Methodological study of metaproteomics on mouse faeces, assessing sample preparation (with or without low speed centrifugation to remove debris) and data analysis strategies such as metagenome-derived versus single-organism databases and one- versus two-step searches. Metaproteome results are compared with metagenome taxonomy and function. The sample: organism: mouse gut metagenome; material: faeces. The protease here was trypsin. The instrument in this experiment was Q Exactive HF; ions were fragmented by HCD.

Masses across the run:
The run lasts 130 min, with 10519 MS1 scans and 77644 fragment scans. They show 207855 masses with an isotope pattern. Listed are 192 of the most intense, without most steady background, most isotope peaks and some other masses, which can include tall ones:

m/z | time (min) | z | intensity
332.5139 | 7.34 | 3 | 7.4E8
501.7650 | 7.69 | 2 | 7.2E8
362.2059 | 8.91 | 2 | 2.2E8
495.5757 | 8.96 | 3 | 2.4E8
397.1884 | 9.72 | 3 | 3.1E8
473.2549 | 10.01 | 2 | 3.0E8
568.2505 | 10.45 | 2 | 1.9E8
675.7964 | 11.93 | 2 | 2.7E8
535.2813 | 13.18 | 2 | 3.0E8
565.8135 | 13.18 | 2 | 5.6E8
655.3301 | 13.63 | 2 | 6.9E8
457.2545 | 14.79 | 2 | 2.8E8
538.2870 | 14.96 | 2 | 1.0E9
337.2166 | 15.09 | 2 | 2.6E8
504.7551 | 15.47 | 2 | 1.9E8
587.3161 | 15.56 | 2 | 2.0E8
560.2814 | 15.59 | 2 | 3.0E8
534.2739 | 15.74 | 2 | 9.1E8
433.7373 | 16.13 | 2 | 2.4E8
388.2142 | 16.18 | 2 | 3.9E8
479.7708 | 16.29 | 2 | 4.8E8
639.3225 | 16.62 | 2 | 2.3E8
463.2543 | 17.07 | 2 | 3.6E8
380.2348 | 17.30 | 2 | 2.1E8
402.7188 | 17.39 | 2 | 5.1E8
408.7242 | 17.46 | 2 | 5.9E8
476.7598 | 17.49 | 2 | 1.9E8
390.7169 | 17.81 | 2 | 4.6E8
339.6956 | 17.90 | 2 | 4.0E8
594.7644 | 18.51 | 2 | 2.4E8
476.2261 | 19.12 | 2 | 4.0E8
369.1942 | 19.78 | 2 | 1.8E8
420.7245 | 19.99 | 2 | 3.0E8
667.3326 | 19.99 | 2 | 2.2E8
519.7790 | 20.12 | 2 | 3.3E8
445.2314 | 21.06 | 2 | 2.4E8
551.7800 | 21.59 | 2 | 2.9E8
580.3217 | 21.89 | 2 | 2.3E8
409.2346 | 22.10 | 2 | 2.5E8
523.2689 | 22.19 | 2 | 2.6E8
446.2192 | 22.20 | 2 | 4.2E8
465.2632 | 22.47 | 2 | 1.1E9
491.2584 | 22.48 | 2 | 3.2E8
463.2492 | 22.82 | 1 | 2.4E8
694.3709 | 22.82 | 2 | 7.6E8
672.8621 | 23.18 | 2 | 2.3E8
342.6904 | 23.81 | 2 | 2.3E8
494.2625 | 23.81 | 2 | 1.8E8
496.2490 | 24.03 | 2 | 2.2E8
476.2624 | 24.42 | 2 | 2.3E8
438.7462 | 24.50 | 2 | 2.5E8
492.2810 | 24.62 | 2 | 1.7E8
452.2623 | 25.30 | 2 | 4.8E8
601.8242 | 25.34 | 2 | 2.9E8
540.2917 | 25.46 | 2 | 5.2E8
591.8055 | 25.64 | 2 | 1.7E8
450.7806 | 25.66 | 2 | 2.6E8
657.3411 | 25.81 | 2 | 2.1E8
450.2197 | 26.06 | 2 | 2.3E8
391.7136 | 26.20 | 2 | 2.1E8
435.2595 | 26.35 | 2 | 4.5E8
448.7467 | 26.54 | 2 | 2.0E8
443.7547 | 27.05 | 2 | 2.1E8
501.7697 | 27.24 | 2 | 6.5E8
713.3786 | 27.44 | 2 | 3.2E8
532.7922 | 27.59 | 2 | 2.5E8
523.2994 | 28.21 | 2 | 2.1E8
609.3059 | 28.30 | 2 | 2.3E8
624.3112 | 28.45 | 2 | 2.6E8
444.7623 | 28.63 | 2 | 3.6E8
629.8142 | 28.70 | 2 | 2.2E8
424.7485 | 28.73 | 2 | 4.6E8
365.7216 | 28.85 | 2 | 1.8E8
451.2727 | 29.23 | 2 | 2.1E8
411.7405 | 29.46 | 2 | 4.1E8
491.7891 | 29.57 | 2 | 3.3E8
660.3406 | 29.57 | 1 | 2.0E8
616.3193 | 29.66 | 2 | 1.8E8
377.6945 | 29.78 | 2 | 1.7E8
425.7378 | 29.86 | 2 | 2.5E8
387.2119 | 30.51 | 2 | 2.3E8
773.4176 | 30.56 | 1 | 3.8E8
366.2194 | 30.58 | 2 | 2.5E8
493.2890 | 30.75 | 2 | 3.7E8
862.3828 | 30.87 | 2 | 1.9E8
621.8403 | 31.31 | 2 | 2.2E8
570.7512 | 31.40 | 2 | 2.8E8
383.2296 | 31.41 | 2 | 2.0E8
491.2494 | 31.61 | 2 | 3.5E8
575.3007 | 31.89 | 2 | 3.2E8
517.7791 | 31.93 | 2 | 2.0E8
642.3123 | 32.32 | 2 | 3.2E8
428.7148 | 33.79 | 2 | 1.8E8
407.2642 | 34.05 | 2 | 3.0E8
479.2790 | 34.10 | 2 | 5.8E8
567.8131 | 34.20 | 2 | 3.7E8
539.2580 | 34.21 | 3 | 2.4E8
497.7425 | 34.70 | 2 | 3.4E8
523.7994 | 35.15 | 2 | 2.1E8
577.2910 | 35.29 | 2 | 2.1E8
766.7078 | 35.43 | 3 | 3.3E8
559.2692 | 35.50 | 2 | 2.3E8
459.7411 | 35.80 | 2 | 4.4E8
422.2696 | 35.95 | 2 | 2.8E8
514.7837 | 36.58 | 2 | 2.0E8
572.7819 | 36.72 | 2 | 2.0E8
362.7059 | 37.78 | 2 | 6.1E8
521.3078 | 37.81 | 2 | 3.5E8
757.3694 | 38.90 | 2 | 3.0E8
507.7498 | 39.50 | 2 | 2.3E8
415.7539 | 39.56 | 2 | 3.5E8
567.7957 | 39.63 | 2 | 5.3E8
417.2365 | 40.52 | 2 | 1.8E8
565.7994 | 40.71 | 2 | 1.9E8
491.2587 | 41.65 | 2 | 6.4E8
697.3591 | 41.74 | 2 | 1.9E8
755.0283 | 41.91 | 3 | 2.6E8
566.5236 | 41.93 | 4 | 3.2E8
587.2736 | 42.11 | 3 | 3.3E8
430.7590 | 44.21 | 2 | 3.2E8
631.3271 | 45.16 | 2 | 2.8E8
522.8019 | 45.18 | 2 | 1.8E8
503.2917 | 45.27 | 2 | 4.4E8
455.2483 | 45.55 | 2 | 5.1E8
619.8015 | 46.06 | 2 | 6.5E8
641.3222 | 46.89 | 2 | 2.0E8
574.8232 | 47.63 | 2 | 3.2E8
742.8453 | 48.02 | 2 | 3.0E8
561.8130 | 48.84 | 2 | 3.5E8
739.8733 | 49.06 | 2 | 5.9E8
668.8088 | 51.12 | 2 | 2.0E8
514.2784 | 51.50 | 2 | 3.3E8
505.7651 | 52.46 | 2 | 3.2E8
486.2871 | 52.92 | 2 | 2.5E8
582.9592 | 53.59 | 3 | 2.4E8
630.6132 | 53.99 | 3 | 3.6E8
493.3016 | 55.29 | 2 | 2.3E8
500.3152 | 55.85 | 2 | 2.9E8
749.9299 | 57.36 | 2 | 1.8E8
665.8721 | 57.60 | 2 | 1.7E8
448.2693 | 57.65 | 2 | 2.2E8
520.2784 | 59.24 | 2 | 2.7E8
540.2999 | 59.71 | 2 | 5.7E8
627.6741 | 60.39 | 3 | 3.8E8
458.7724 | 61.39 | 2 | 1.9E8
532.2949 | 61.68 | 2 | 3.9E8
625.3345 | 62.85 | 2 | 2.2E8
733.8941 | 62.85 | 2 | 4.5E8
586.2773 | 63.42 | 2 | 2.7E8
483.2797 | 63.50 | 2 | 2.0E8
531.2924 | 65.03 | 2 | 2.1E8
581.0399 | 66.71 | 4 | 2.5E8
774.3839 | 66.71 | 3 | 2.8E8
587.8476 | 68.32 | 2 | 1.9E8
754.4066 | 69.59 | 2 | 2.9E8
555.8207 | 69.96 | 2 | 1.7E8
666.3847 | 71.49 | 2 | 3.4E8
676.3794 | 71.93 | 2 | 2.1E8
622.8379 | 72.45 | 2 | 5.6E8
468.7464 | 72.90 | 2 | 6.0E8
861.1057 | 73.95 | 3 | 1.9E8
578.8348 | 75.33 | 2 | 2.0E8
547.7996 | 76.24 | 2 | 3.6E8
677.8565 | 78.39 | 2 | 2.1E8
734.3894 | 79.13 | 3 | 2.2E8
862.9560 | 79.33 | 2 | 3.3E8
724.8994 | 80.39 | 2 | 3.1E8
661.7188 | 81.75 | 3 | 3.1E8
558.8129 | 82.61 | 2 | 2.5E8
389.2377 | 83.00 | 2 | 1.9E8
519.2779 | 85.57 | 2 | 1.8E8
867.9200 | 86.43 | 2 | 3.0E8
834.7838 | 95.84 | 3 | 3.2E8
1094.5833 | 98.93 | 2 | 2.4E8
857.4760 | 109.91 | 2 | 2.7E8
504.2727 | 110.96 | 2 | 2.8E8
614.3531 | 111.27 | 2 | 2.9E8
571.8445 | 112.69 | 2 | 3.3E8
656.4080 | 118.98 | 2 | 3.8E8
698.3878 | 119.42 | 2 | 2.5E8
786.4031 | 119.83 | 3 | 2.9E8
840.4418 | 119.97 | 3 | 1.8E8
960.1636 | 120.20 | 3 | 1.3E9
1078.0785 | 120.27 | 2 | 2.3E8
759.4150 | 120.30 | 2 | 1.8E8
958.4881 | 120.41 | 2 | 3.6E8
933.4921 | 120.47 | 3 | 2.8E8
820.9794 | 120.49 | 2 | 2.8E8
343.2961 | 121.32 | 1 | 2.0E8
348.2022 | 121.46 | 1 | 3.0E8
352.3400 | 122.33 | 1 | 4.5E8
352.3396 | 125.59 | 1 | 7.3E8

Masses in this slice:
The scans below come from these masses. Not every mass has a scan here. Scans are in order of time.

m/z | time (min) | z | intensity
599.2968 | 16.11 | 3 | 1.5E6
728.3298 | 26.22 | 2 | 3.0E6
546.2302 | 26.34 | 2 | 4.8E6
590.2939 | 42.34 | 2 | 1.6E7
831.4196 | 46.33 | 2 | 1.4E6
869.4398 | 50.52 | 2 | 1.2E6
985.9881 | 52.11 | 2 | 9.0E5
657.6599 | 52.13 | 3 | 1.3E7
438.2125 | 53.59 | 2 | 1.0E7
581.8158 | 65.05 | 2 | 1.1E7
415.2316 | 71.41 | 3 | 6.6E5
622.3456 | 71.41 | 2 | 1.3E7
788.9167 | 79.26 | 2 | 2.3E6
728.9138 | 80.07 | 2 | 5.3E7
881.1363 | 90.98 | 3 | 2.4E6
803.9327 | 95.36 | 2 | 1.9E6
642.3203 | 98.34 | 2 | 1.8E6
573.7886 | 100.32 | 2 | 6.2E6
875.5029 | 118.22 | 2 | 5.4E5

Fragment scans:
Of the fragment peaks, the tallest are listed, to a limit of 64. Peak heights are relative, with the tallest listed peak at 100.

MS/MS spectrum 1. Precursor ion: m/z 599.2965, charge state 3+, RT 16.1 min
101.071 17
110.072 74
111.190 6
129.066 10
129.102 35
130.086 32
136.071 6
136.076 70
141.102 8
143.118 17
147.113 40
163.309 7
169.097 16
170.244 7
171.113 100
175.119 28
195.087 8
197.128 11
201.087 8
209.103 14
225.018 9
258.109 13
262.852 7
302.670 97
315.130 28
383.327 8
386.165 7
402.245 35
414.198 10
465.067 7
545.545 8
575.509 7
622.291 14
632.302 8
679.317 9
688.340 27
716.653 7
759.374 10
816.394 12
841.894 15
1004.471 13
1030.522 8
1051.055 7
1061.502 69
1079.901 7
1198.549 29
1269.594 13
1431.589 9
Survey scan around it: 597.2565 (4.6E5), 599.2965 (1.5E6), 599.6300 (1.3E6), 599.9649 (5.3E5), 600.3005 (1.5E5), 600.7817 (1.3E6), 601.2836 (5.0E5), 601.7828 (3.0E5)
Peptide candidates:
- IGADAVAHGSTGAGNDQVR: 99%
Interpreted peaks: Imm-Q (101.07); Imm-H (110.07); int(GA) (129.07); a2 (143.12); b2 (171.11); y1 (175.12); int(HG) (195.09); int(AH) (209.10); int(ADA) (258.11); int(GADA) (315.13); y3 (402.25); y6 (688.34); y7 (759.37); y8 (816.39); y18++ (841.89); y10 (1004.47); y11 (1061.50); y12 (1198.55); y13 (1269.59)

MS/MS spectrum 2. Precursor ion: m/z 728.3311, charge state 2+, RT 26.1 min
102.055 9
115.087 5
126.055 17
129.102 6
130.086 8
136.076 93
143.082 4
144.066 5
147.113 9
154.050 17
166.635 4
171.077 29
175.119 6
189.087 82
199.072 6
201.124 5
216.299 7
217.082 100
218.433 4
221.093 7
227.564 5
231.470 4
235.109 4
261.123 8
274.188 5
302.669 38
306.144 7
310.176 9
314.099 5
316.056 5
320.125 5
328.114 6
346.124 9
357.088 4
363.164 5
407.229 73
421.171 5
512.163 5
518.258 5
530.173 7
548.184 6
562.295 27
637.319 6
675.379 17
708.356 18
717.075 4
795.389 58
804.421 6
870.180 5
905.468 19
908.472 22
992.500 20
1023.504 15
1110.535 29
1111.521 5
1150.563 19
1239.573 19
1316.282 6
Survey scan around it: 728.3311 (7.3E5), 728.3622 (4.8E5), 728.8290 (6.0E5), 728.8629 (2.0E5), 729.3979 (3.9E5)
Peptide candidates:
- SEESDISATEPYK: 99%
Interpreted peaks: Imm-E (102.06); y1-H2O (129.10); y1-NH3 (130.09); Imm-Y (136.08); y1 (147.11); a2 (189.09); b2-H2O (199.07); int(IS) (201.12); b2 (217.08); int(PY) (261.12); y2 (310.18); b3-H2O (328.11); b3 (346.12); y3 (407.23); y4-H2O (518.26); b5-H2O (530.17); b5 (548.18); y5 (637.32); y6 (708.36); y7 (795.39); y8 (908.47); y9 (1023.50); y10 (1110.54); y11 (1239.57)

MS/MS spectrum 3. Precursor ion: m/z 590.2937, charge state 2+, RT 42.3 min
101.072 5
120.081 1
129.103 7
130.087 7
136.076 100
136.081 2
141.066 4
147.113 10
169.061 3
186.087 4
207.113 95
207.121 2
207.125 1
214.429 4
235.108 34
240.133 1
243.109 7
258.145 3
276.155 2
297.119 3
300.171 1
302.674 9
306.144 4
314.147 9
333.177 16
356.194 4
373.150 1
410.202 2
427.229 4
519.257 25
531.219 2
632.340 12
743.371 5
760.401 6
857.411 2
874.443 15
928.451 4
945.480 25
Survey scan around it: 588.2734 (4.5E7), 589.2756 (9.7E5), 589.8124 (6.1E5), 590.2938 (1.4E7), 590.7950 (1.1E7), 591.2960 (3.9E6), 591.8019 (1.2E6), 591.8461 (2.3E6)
Peptide candidates: unidentified

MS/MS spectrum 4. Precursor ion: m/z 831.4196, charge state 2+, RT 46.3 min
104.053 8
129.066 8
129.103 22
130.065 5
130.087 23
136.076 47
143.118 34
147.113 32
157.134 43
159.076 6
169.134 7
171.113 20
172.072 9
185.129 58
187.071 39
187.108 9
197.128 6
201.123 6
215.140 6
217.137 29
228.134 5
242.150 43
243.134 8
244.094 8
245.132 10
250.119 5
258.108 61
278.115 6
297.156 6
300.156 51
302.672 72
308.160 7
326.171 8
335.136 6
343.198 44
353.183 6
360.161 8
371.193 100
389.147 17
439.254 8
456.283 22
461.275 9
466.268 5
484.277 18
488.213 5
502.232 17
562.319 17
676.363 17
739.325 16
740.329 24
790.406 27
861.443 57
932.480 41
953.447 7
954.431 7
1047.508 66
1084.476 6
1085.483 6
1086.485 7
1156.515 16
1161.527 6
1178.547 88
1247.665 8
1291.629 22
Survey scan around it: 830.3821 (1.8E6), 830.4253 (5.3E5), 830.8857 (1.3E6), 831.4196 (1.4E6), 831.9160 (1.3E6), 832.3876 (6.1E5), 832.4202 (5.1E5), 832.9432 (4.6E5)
Peptide candidates:
- LAGELMDAANNTGSAVK: 90%
Interpreted peaks: Imm-M (104.05); int(AG) (129.07); y1-H2O (129.10); y1-NH3 (130.09); int(AV-CO) (143.12); y1 (147.11); a2 (157.13); int(TG) (159.08); int(AV) (171.11); b2 (185.13); int(GE) (187.07); int(EL-CO) (215.14); int(LM-CO) (217.14); b3 (242.15); int(EL) (243.13); int(LM) (245.13); int(AGE) (258.11); int(GEL) (300.16); a4 (343.20); b4-H2O (353.18); int(LMD) (360.16); b4 (371.19); int(MDAA) (389.15); a5 (456.28); y5 (461.28); b5-H2O (466.27); b5 (484.28); y6 (562.32); y7 (676.36); y8 (790.41); y9 (861.44); y10 (932.48); y11 (1047.51); y12-NH3 (1161.53); y12 (1178.55); y13 (1291.63)

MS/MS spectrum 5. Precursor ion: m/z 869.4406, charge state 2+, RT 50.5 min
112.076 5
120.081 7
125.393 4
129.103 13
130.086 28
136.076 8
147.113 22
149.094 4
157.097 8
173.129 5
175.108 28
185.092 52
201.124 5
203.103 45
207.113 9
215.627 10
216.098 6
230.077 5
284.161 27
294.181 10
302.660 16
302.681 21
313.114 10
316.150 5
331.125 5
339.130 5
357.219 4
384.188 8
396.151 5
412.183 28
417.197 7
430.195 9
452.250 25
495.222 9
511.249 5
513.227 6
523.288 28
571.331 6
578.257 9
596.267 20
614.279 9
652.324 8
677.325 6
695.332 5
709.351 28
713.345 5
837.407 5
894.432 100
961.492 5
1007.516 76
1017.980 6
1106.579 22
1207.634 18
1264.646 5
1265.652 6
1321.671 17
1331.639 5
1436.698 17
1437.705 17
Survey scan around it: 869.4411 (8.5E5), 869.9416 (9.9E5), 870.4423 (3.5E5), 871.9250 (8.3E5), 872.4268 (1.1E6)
Peptide candidates:
- TTVDGGTVLGQGEAGTFK: 99%
Interpreted peaks: Imm-F (120.08); y1-H2O (129.10); y1-NH3 (130.09); y1 (147.11); int(TV-CO) (173.13); a2 (175.11); b2-H2O (185.09); int(TV) (201.12); b2 (203.10); int(GGT) (216.10); int(DGG) (230.08); b3-H2O (284.16); y2 (294.18); int(TVD) (316.15); int(DGGT) (331.13); b4 (417.20); y4 (452.25); b6-H2O (513.23); y5 (523.29); b7-H2O (614.28); y6 (652.32); y7 (709.35); b8-H2O (713.35); y8 (837.41); y9 (894.43); y10 (1007.52); y11 (1106.58); y12 (1207.63); y13 (1264.65); y13 isotope (1265.65); y14 (1321.67); y15 (1436.70); y15 isotope (1437.71)

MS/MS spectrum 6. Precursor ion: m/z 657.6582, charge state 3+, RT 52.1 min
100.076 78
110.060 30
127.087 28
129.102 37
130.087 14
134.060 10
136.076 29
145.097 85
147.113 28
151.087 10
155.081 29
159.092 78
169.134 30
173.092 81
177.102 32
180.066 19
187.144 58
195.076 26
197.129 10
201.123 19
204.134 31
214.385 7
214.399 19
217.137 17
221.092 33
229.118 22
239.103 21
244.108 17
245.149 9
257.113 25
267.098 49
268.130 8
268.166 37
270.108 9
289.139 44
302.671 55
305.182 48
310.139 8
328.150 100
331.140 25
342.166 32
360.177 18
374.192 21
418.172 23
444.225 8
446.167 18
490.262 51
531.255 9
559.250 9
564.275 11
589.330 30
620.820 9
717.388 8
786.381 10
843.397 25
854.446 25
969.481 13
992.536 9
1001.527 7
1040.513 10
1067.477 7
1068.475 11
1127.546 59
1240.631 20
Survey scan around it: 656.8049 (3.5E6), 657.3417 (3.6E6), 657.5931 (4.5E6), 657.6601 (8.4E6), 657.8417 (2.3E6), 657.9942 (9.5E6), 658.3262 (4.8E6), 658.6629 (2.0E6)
Peptide candidates:
- ATIDSGWLSADHQVGQTGK: 99%
Interpreted peaks: y1-H2O (129.10); y1-NH3 (130.09); a2 (145.10); y1 (147.11); b2-H2O (155.08); Imm-W (159.09); b2 (173.09); y2 (204.13); b3-H2O (268.17); y3 (305.18); int(SGW) (331.14); int(SGWL) (444.23); int(DSGW) (446.17); y5 (490.26); y11++ (564.28); y6 (589.33); y12++ (620.82); y7 (717.39); y16++ (843.40); y8 (854.45); y9 (969.48); y10 (1040.51); y11 (1127.55); y12 (1240.63)

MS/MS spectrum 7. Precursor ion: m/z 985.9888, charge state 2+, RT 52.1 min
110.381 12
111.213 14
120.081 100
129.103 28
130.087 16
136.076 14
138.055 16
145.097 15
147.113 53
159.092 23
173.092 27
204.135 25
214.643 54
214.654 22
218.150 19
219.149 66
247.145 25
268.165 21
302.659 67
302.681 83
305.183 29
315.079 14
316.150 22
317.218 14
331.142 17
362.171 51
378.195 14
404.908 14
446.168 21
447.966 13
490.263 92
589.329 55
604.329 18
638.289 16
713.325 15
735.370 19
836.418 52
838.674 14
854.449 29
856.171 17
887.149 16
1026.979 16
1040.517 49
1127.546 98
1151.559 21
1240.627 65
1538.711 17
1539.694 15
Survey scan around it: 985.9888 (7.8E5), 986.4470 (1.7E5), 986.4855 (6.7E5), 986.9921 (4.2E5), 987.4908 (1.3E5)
Same neutral mass as scan 6, at another charge and at about the same time. The peaks in common include scan 6's y2, y3, y5, y6, y8, y10, y11 and y12.
Peptide candidates:
- ATIDSGWLSADHQVGQTGK: 99%
Interpreted peaks: y1-H2O (129.10); y1-NH3 (130.09); a2 (145.10); y1 (147.11); Imm-W (159.09); b2 (173.09); y2 (204.14); b3-H2O (268.17); y3 (305.18); int(IDS) (316.15); int(SGW) (331.14); int(DSGW) (446.17); y5 (490.26); y6 (589.33); b7-H2O (713.33); y8 (854.45); y10 (1040.52); y11 (1127.55); y12 (1240.63)

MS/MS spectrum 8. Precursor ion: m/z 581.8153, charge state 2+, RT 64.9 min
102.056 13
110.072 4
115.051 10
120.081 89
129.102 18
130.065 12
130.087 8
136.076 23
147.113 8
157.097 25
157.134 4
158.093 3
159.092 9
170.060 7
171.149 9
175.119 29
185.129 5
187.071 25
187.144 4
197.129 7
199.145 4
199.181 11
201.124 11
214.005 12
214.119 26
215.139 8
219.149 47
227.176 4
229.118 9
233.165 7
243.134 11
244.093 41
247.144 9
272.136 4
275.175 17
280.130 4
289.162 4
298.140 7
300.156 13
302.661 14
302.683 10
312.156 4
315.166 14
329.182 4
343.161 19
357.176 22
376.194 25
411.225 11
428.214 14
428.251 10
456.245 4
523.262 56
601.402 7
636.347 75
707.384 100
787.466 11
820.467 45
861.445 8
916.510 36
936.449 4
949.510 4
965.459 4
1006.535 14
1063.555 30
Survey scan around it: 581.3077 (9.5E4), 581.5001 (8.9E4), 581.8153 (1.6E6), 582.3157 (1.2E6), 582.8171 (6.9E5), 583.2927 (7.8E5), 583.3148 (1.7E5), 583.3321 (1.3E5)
Peptide candidates:
- VGGELALFSNR: 99%
Interpreted peaks: Imm-E (102.06); int(GG) (115.05); Imm-F (120.08); a2 (129.10); b2 (157.10); int(LA-CO) (157.13); y1-NH3 (158.09); y1 (175.12); int(LA) (185.13); int(GE) (187.07); b3 (214.12); int(EL-CO) (215.14); int(EL) (243.13); int(GGE) (244.09); y2-NH3 (272.14); y2 (289.16); int(GEL) (300.16); a4 (315.17); b4 (343.16); int(GGEL) (357.18); y3 (376.19); a5 (428.25); b5 (456.25); y4 (523.26); y5 (636.35); y6 (707.38); y7 (820.47); y8 (949.51); y9 (1006.54); y10 (1063.56)

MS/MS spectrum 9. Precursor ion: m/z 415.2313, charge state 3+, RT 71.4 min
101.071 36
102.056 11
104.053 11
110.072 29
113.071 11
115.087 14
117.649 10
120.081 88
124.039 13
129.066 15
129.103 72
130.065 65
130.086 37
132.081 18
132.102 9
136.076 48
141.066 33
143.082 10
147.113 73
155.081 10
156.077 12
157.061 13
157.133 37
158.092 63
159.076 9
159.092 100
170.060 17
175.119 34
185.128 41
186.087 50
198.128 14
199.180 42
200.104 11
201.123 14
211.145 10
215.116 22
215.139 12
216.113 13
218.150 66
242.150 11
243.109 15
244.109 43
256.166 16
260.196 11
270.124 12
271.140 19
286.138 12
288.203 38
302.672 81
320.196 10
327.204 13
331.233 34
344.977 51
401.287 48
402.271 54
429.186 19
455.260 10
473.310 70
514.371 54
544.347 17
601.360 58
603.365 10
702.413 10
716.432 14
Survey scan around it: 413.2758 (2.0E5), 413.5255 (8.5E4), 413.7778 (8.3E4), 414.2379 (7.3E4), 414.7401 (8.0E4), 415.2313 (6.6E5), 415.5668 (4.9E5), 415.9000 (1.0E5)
Peptide candidates:
- NAGWLTGAAALAK: 99%
Interpreted peaks: y1-H2O (129.10); y1-NH3 (130.09); y1 (147.11); a2 (158.09); Imm-W (159.09); b2 (186.09); int(GAA) (200.10); y2-NH3 (201.12); a3 (215.12); y2 (218.15); b3 (243.11); int(AAL) (256.17); int(GAAA) (271.14); int(AAAL) (327.20); y3 (331.23); y4 (402.27); b4 (429.19); y5 (473.31); y6 (544.35); y7 (601.36); y8 (702.41)

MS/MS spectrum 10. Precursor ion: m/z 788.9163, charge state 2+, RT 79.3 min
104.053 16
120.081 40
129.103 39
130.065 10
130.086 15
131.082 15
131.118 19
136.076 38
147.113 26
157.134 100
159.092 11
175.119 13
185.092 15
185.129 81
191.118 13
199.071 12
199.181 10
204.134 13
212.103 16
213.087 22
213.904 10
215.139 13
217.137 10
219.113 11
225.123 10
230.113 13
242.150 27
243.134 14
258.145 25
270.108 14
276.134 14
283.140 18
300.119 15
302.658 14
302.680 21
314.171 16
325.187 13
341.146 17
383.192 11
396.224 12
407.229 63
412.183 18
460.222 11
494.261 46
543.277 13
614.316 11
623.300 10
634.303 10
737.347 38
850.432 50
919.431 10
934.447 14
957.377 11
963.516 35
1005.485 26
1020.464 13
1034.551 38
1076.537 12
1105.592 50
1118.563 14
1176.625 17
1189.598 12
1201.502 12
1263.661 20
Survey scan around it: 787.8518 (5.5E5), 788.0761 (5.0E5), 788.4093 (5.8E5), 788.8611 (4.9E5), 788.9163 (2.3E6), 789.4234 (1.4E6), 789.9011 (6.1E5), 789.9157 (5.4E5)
Peptide candidates:
- ALESAAALLNESPYK: 99%
Interpreted peaks: y1-H2O (129.10); y1-NH3 (130.09); Imm-Y (136.08); y1 (147.11); a2 (157.13); int(SP) (185.09); b2 (185.13); int(SAA-H2O) (212.10); int(LE-CO) (215.14); int(LE-H2O) (225.12); int(SAA) (230.11); int(LE) (243.13); b3 (314.17); b4-H2O (383.19); y3 (407.23); y4 (494.26); b6 (543.28); b7 (614.32); y5 (623.30); y6 (737.35); y7 (850.43); y8 (963.52); y9 (1034.55); y10 (1105.59); y11 (1176.63); y12 (1263.66)

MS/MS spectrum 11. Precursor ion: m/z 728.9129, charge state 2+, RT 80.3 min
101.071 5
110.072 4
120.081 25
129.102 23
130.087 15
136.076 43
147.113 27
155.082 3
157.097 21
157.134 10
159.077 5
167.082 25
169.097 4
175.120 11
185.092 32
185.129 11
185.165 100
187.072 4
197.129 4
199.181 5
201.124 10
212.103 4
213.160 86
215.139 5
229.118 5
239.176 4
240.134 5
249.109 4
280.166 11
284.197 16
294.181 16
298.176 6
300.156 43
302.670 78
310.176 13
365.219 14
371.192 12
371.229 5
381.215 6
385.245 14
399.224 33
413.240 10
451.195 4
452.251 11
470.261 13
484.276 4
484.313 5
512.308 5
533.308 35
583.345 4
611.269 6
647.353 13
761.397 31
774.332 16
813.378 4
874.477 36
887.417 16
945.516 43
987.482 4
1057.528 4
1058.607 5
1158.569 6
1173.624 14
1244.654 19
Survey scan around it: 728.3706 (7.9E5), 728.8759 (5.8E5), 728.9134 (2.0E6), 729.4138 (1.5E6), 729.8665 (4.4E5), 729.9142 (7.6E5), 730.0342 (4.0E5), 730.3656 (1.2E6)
Peptide candidates:
- VLADLALNNPAAFK: 99%
Interpreted peaks: Imm-F (120.08); y1-H2O (129.10); y1-NH3 (130.09); y1 (147.11); int(LA-CO) (157.13); int(AD-CO) (159.08); int(PA) (169.10); int(LA) (185.13); a2 (185.17); int(AD) (187.07); int(DL-CO) (201.12); int(NP) (212.10); b2 (213.16); int(DL) (229.12); int(PAA) (240.13); b3 (284.20); y2 (294.18); int(LAD) (300.16); y3 (365.22); int(ADLA) (371.19); a4 (371.23); b4-H2O (381.22); b4 (399.22); int(LADL) (413.24); a5 (484.31); b5 (512.31); y5 (533.31); b6 (583.35); y6 (647.35); y7 (761.40); y8 (874.48); y9 (945.52); y10 (1058.61); y11 (1173.62); y12 (1244.65)

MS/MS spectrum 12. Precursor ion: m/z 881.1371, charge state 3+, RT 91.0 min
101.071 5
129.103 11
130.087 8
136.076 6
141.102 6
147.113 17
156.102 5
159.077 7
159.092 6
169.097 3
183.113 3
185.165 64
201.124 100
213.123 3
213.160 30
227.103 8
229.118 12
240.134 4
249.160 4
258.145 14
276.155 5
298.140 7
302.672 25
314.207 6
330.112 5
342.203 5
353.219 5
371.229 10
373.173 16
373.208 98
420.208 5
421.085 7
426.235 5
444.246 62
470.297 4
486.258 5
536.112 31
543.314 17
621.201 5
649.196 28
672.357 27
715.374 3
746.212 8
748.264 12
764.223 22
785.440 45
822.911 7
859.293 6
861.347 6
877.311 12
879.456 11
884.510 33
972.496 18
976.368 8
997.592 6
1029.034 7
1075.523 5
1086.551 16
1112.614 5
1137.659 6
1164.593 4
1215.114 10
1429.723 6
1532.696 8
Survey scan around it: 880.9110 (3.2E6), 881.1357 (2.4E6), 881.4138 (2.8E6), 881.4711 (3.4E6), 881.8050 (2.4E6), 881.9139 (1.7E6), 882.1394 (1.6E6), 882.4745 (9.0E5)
Peptide candidates:
- LVTGVDIWLNTPTRPLEASGTSGEK: 99%
Interpreted peaks: y1-H2O (129.10); y1-NH3 (130.09); y1 (147.11); Imm-W (159.09); a2 (185.17); b2 (213.16); y2-H2O (258.15); y2 (276.16); b3 (314.21); b4-H2O (353.22); b4 (371.23); int(TGVD) (373.17); y4 (420.21); int(LNTP) (426.24); b5 (470.30); y14++ (715.37); y16++ (822.91); y17++ (879.46); y18++ (972.50); y19++ (1029.03); y11 (1075.52); y20++ (1086.55); y22++ (1164.59); y23++ (1215.11); y14 (1429.72)

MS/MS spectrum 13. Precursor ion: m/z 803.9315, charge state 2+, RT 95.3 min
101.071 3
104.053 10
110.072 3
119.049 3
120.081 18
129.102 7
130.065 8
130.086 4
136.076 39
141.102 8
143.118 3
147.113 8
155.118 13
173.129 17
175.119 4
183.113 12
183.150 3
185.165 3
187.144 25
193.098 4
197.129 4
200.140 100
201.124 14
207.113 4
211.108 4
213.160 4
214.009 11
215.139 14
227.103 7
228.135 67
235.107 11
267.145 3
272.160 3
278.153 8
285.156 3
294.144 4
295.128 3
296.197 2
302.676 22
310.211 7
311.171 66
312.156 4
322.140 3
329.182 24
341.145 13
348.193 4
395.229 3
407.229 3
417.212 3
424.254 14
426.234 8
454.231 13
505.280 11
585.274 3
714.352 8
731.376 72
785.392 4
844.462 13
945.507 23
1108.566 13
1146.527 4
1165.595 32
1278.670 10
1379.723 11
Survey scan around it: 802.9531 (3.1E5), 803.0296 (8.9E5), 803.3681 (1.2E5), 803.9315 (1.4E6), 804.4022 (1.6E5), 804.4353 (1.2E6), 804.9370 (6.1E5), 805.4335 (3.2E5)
Peptide candidates:
- NITLGYTLPENIMK: 99%
Interpreted peaks: Imm-M (104.05); y1-H2O (129.10); y1-NH3 (130.09); Imm-Y (136.08); y1 (147.11); int(IT-CO) (187.14); int(IT-H2O) (197.13); a2 (200.14); b2-NH3 (211.11); int(IT) (215.14); int(PE) (227.10); b2 (228.14); int(TLG) (272.16); y2 (278.15); b3-H2O (311.17); b3-NH3 (312.16); int(GYT) (322.14); b3 (329.18); int(PEN) (341.15); b4-H2O (424.25); int(LPEN) (454.23); y4 (505.28); int(PENIM) (585.27); y6-NH3 (714.35); y6 (731.38); y7 (844.46); y8 (945.51); y9 (1108.57); y10 (1165.60); y11 (1278.67); y12 (1379.72)

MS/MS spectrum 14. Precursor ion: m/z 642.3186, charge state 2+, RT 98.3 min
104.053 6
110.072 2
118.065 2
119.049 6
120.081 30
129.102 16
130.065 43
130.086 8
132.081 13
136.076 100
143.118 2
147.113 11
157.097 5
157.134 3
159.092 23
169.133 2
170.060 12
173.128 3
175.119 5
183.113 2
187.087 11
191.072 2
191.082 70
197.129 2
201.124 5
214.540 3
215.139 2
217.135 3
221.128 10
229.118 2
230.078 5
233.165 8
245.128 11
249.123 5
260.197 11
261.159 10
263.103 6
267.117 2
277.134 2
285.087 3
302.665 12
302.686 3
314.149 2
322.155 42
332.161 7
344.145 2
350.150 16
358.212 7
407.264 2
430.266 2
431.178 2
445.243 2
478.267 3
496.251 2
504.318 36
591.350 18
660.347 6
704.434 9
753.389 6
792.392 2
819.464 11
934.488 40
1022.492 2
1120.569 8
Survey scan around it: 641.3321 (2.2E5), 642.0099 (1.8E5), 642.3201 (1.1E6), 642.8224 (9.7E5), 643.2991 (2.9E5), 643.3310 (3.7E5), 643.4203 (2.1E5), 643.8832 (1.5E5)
Peptide candidates:
- YWDDISPFIK: 75%
- YWDDLSPFIK: 20%
Interpreted peaks under the best match: Imm-F (120.08); y1-H2O (129.10); y1-NH3 (130.09); Imm-Y (136.08); y1 (147.11); Imm-W (159.09); int(IS-CO) (173.13); int(IS-H2O) (183.11); int(IS) (201.12); int(PF-CO) (217.14); int(DI) (229.12); int(FI-CO) (233.17); int(PF) (245.13); y2 (260.20); int(FI) (261.16); int(SPF-H2O) (314.15); a2 (322.16); int(SPF) (332.16); int(DDI) (344.15); b2 (350.15); int(PFI) (358.21); y3 (407.26); int(DDIS) (431.18); int(ISPF) (445.24); y4 (504.32); y5 (591.35); y6 (704.43); y7 (819.46); y8 (934.49); y9 (1120.57)

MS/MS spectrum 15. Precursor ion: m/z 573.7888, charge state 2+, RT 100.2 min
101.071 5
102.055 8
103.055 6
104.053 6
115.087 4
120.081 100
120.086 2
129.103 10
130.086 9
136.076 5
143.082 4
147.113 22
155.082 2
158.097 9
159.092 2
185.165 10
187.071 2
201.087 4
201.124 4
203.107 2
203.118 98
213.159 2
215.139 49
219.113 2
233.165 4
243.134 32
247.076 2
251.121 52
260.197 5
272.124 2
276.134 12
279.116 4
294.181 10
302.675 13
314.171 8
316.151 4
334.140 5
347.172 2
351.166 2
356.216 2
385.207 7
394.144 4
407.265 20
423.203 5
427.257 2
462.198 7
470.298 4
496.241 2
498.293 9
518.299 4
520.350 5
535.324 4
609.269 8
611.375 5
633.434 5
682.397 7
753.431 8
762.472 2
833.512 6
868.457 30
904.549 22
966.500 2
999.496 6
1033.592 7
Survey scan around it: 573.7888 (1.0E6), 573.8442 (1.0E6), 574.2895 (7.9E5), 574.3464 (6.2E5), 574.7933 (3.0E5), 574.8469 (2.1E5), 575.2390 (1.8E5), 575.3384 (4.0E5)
Peptide candidates:
- FMDAFQFIK: 99%
Interpreted peaks: Imm-Q (101.07); Imm-M (104.05); Imm-F (120.08); y1-H2O (129.10); y1-NH3 (130.09); y1 (147.11); a2 (251.12); y2 (260.20); b2 (279.12); int(DAF) (334.14); int(AFQ) (347.17); b3 (394.14); y3 (407.27); int(FQF) (423.20); int(DAFQ) (462.20); y4-NH3 (518.30); y4 (535.32); y5 (682.40); y6 (753.43); y7 (868.46); y8 (999.50)

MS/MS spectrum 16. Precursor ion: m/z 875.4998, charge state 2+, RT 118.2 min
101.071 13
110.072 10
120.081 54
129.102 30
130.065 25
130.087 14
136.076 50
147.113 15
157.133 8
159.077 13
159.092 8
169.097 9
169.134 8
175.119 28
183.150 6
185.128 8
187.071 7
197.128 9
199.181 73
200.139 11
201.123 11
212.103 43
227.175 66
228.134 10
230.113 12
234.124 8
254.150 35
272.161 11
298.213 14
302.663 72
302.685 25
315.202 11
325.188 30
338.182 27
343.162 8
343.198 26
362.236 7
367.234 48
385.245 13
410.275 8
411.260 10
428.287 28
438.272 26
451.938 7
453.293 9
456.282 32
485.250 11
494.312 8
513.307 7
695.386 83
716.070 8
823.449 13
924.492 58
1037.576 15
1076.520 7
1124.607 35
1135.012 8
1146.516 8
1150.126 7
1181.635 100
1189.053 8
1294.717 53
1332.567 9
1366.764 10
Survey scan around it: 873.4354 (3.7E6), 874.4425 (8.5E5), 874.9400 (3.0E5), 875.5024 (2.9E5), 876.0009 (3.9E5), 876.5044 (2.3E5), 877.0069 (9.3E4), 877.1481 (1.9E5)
Peptide candidates:
- LLASAIGSLTQPLFYR: 99%
Interpreted peaks: Imm-Q (101.07); Imm-F (120.08); Imm-Y (136.08); int(LA-CO) (157.13); int(AS) (159.08); y1 (175.12); int(LA) (185.13); a2 (199.18); int(SL) (201.12); int(TQ-H2O) (212.10); b2 (227.18); int(TQ) (230.11); int(LAS-H2O) (254.15); int(LAS) (272.16); b3 (298.21); int(LTQ-H2O) (325.19); y2 (338.18); int(LTQ) (343.20); b4-H2O (367.23); b4 (385.25); a5 (428.29); b5-H2O (438.27); b5 (456.28); y3 (485.25); y5 (695.39); y6 (823.45); y7 (924.49); y8 (1037.58); y9 (1124.61); y10 (1181.64); y11 (1294.72)

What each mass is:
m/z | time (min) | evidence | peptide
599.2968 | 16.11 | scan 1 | IGADAVAHGSTGAGNDQVR
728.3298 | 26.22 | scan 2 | SEESDISATEPYK
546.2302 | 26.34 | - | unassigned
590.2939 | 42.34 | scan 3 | unassigned
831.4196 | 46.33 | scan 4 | LAGELMDAANNTGSAVK
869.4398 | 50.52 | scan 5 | TTVDGGTVLGQGEAGTFK
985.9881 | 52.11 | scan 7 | ATIDSGWLSADHQVGQTGK
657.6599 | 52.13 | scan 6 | ATIDSGWLSADHQVGQTGK
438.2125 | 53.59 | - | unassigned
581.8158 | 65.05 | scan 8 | VGGELALFSNR
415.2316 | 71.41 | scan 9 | NAGWLTGAAALAK
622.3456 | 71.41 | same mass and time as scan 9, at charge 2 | NAGWLTGAAALAK
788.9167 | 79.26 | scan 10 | ALESAAALLNESPYK
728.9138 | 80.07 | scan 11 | VLADLALNNPAAFK
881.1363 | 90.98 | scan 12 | LVTGVDIWLNTPTRPLEASGTSGEK
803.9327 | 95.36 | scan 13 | NITLGYTLPENIMK
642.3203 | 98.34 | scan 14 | YWDDISPFIK (I or L uncertain)
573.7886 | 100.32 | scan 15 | FMDAFQFIK
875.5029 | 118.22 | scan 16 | LLASAIGSLTQPLFYR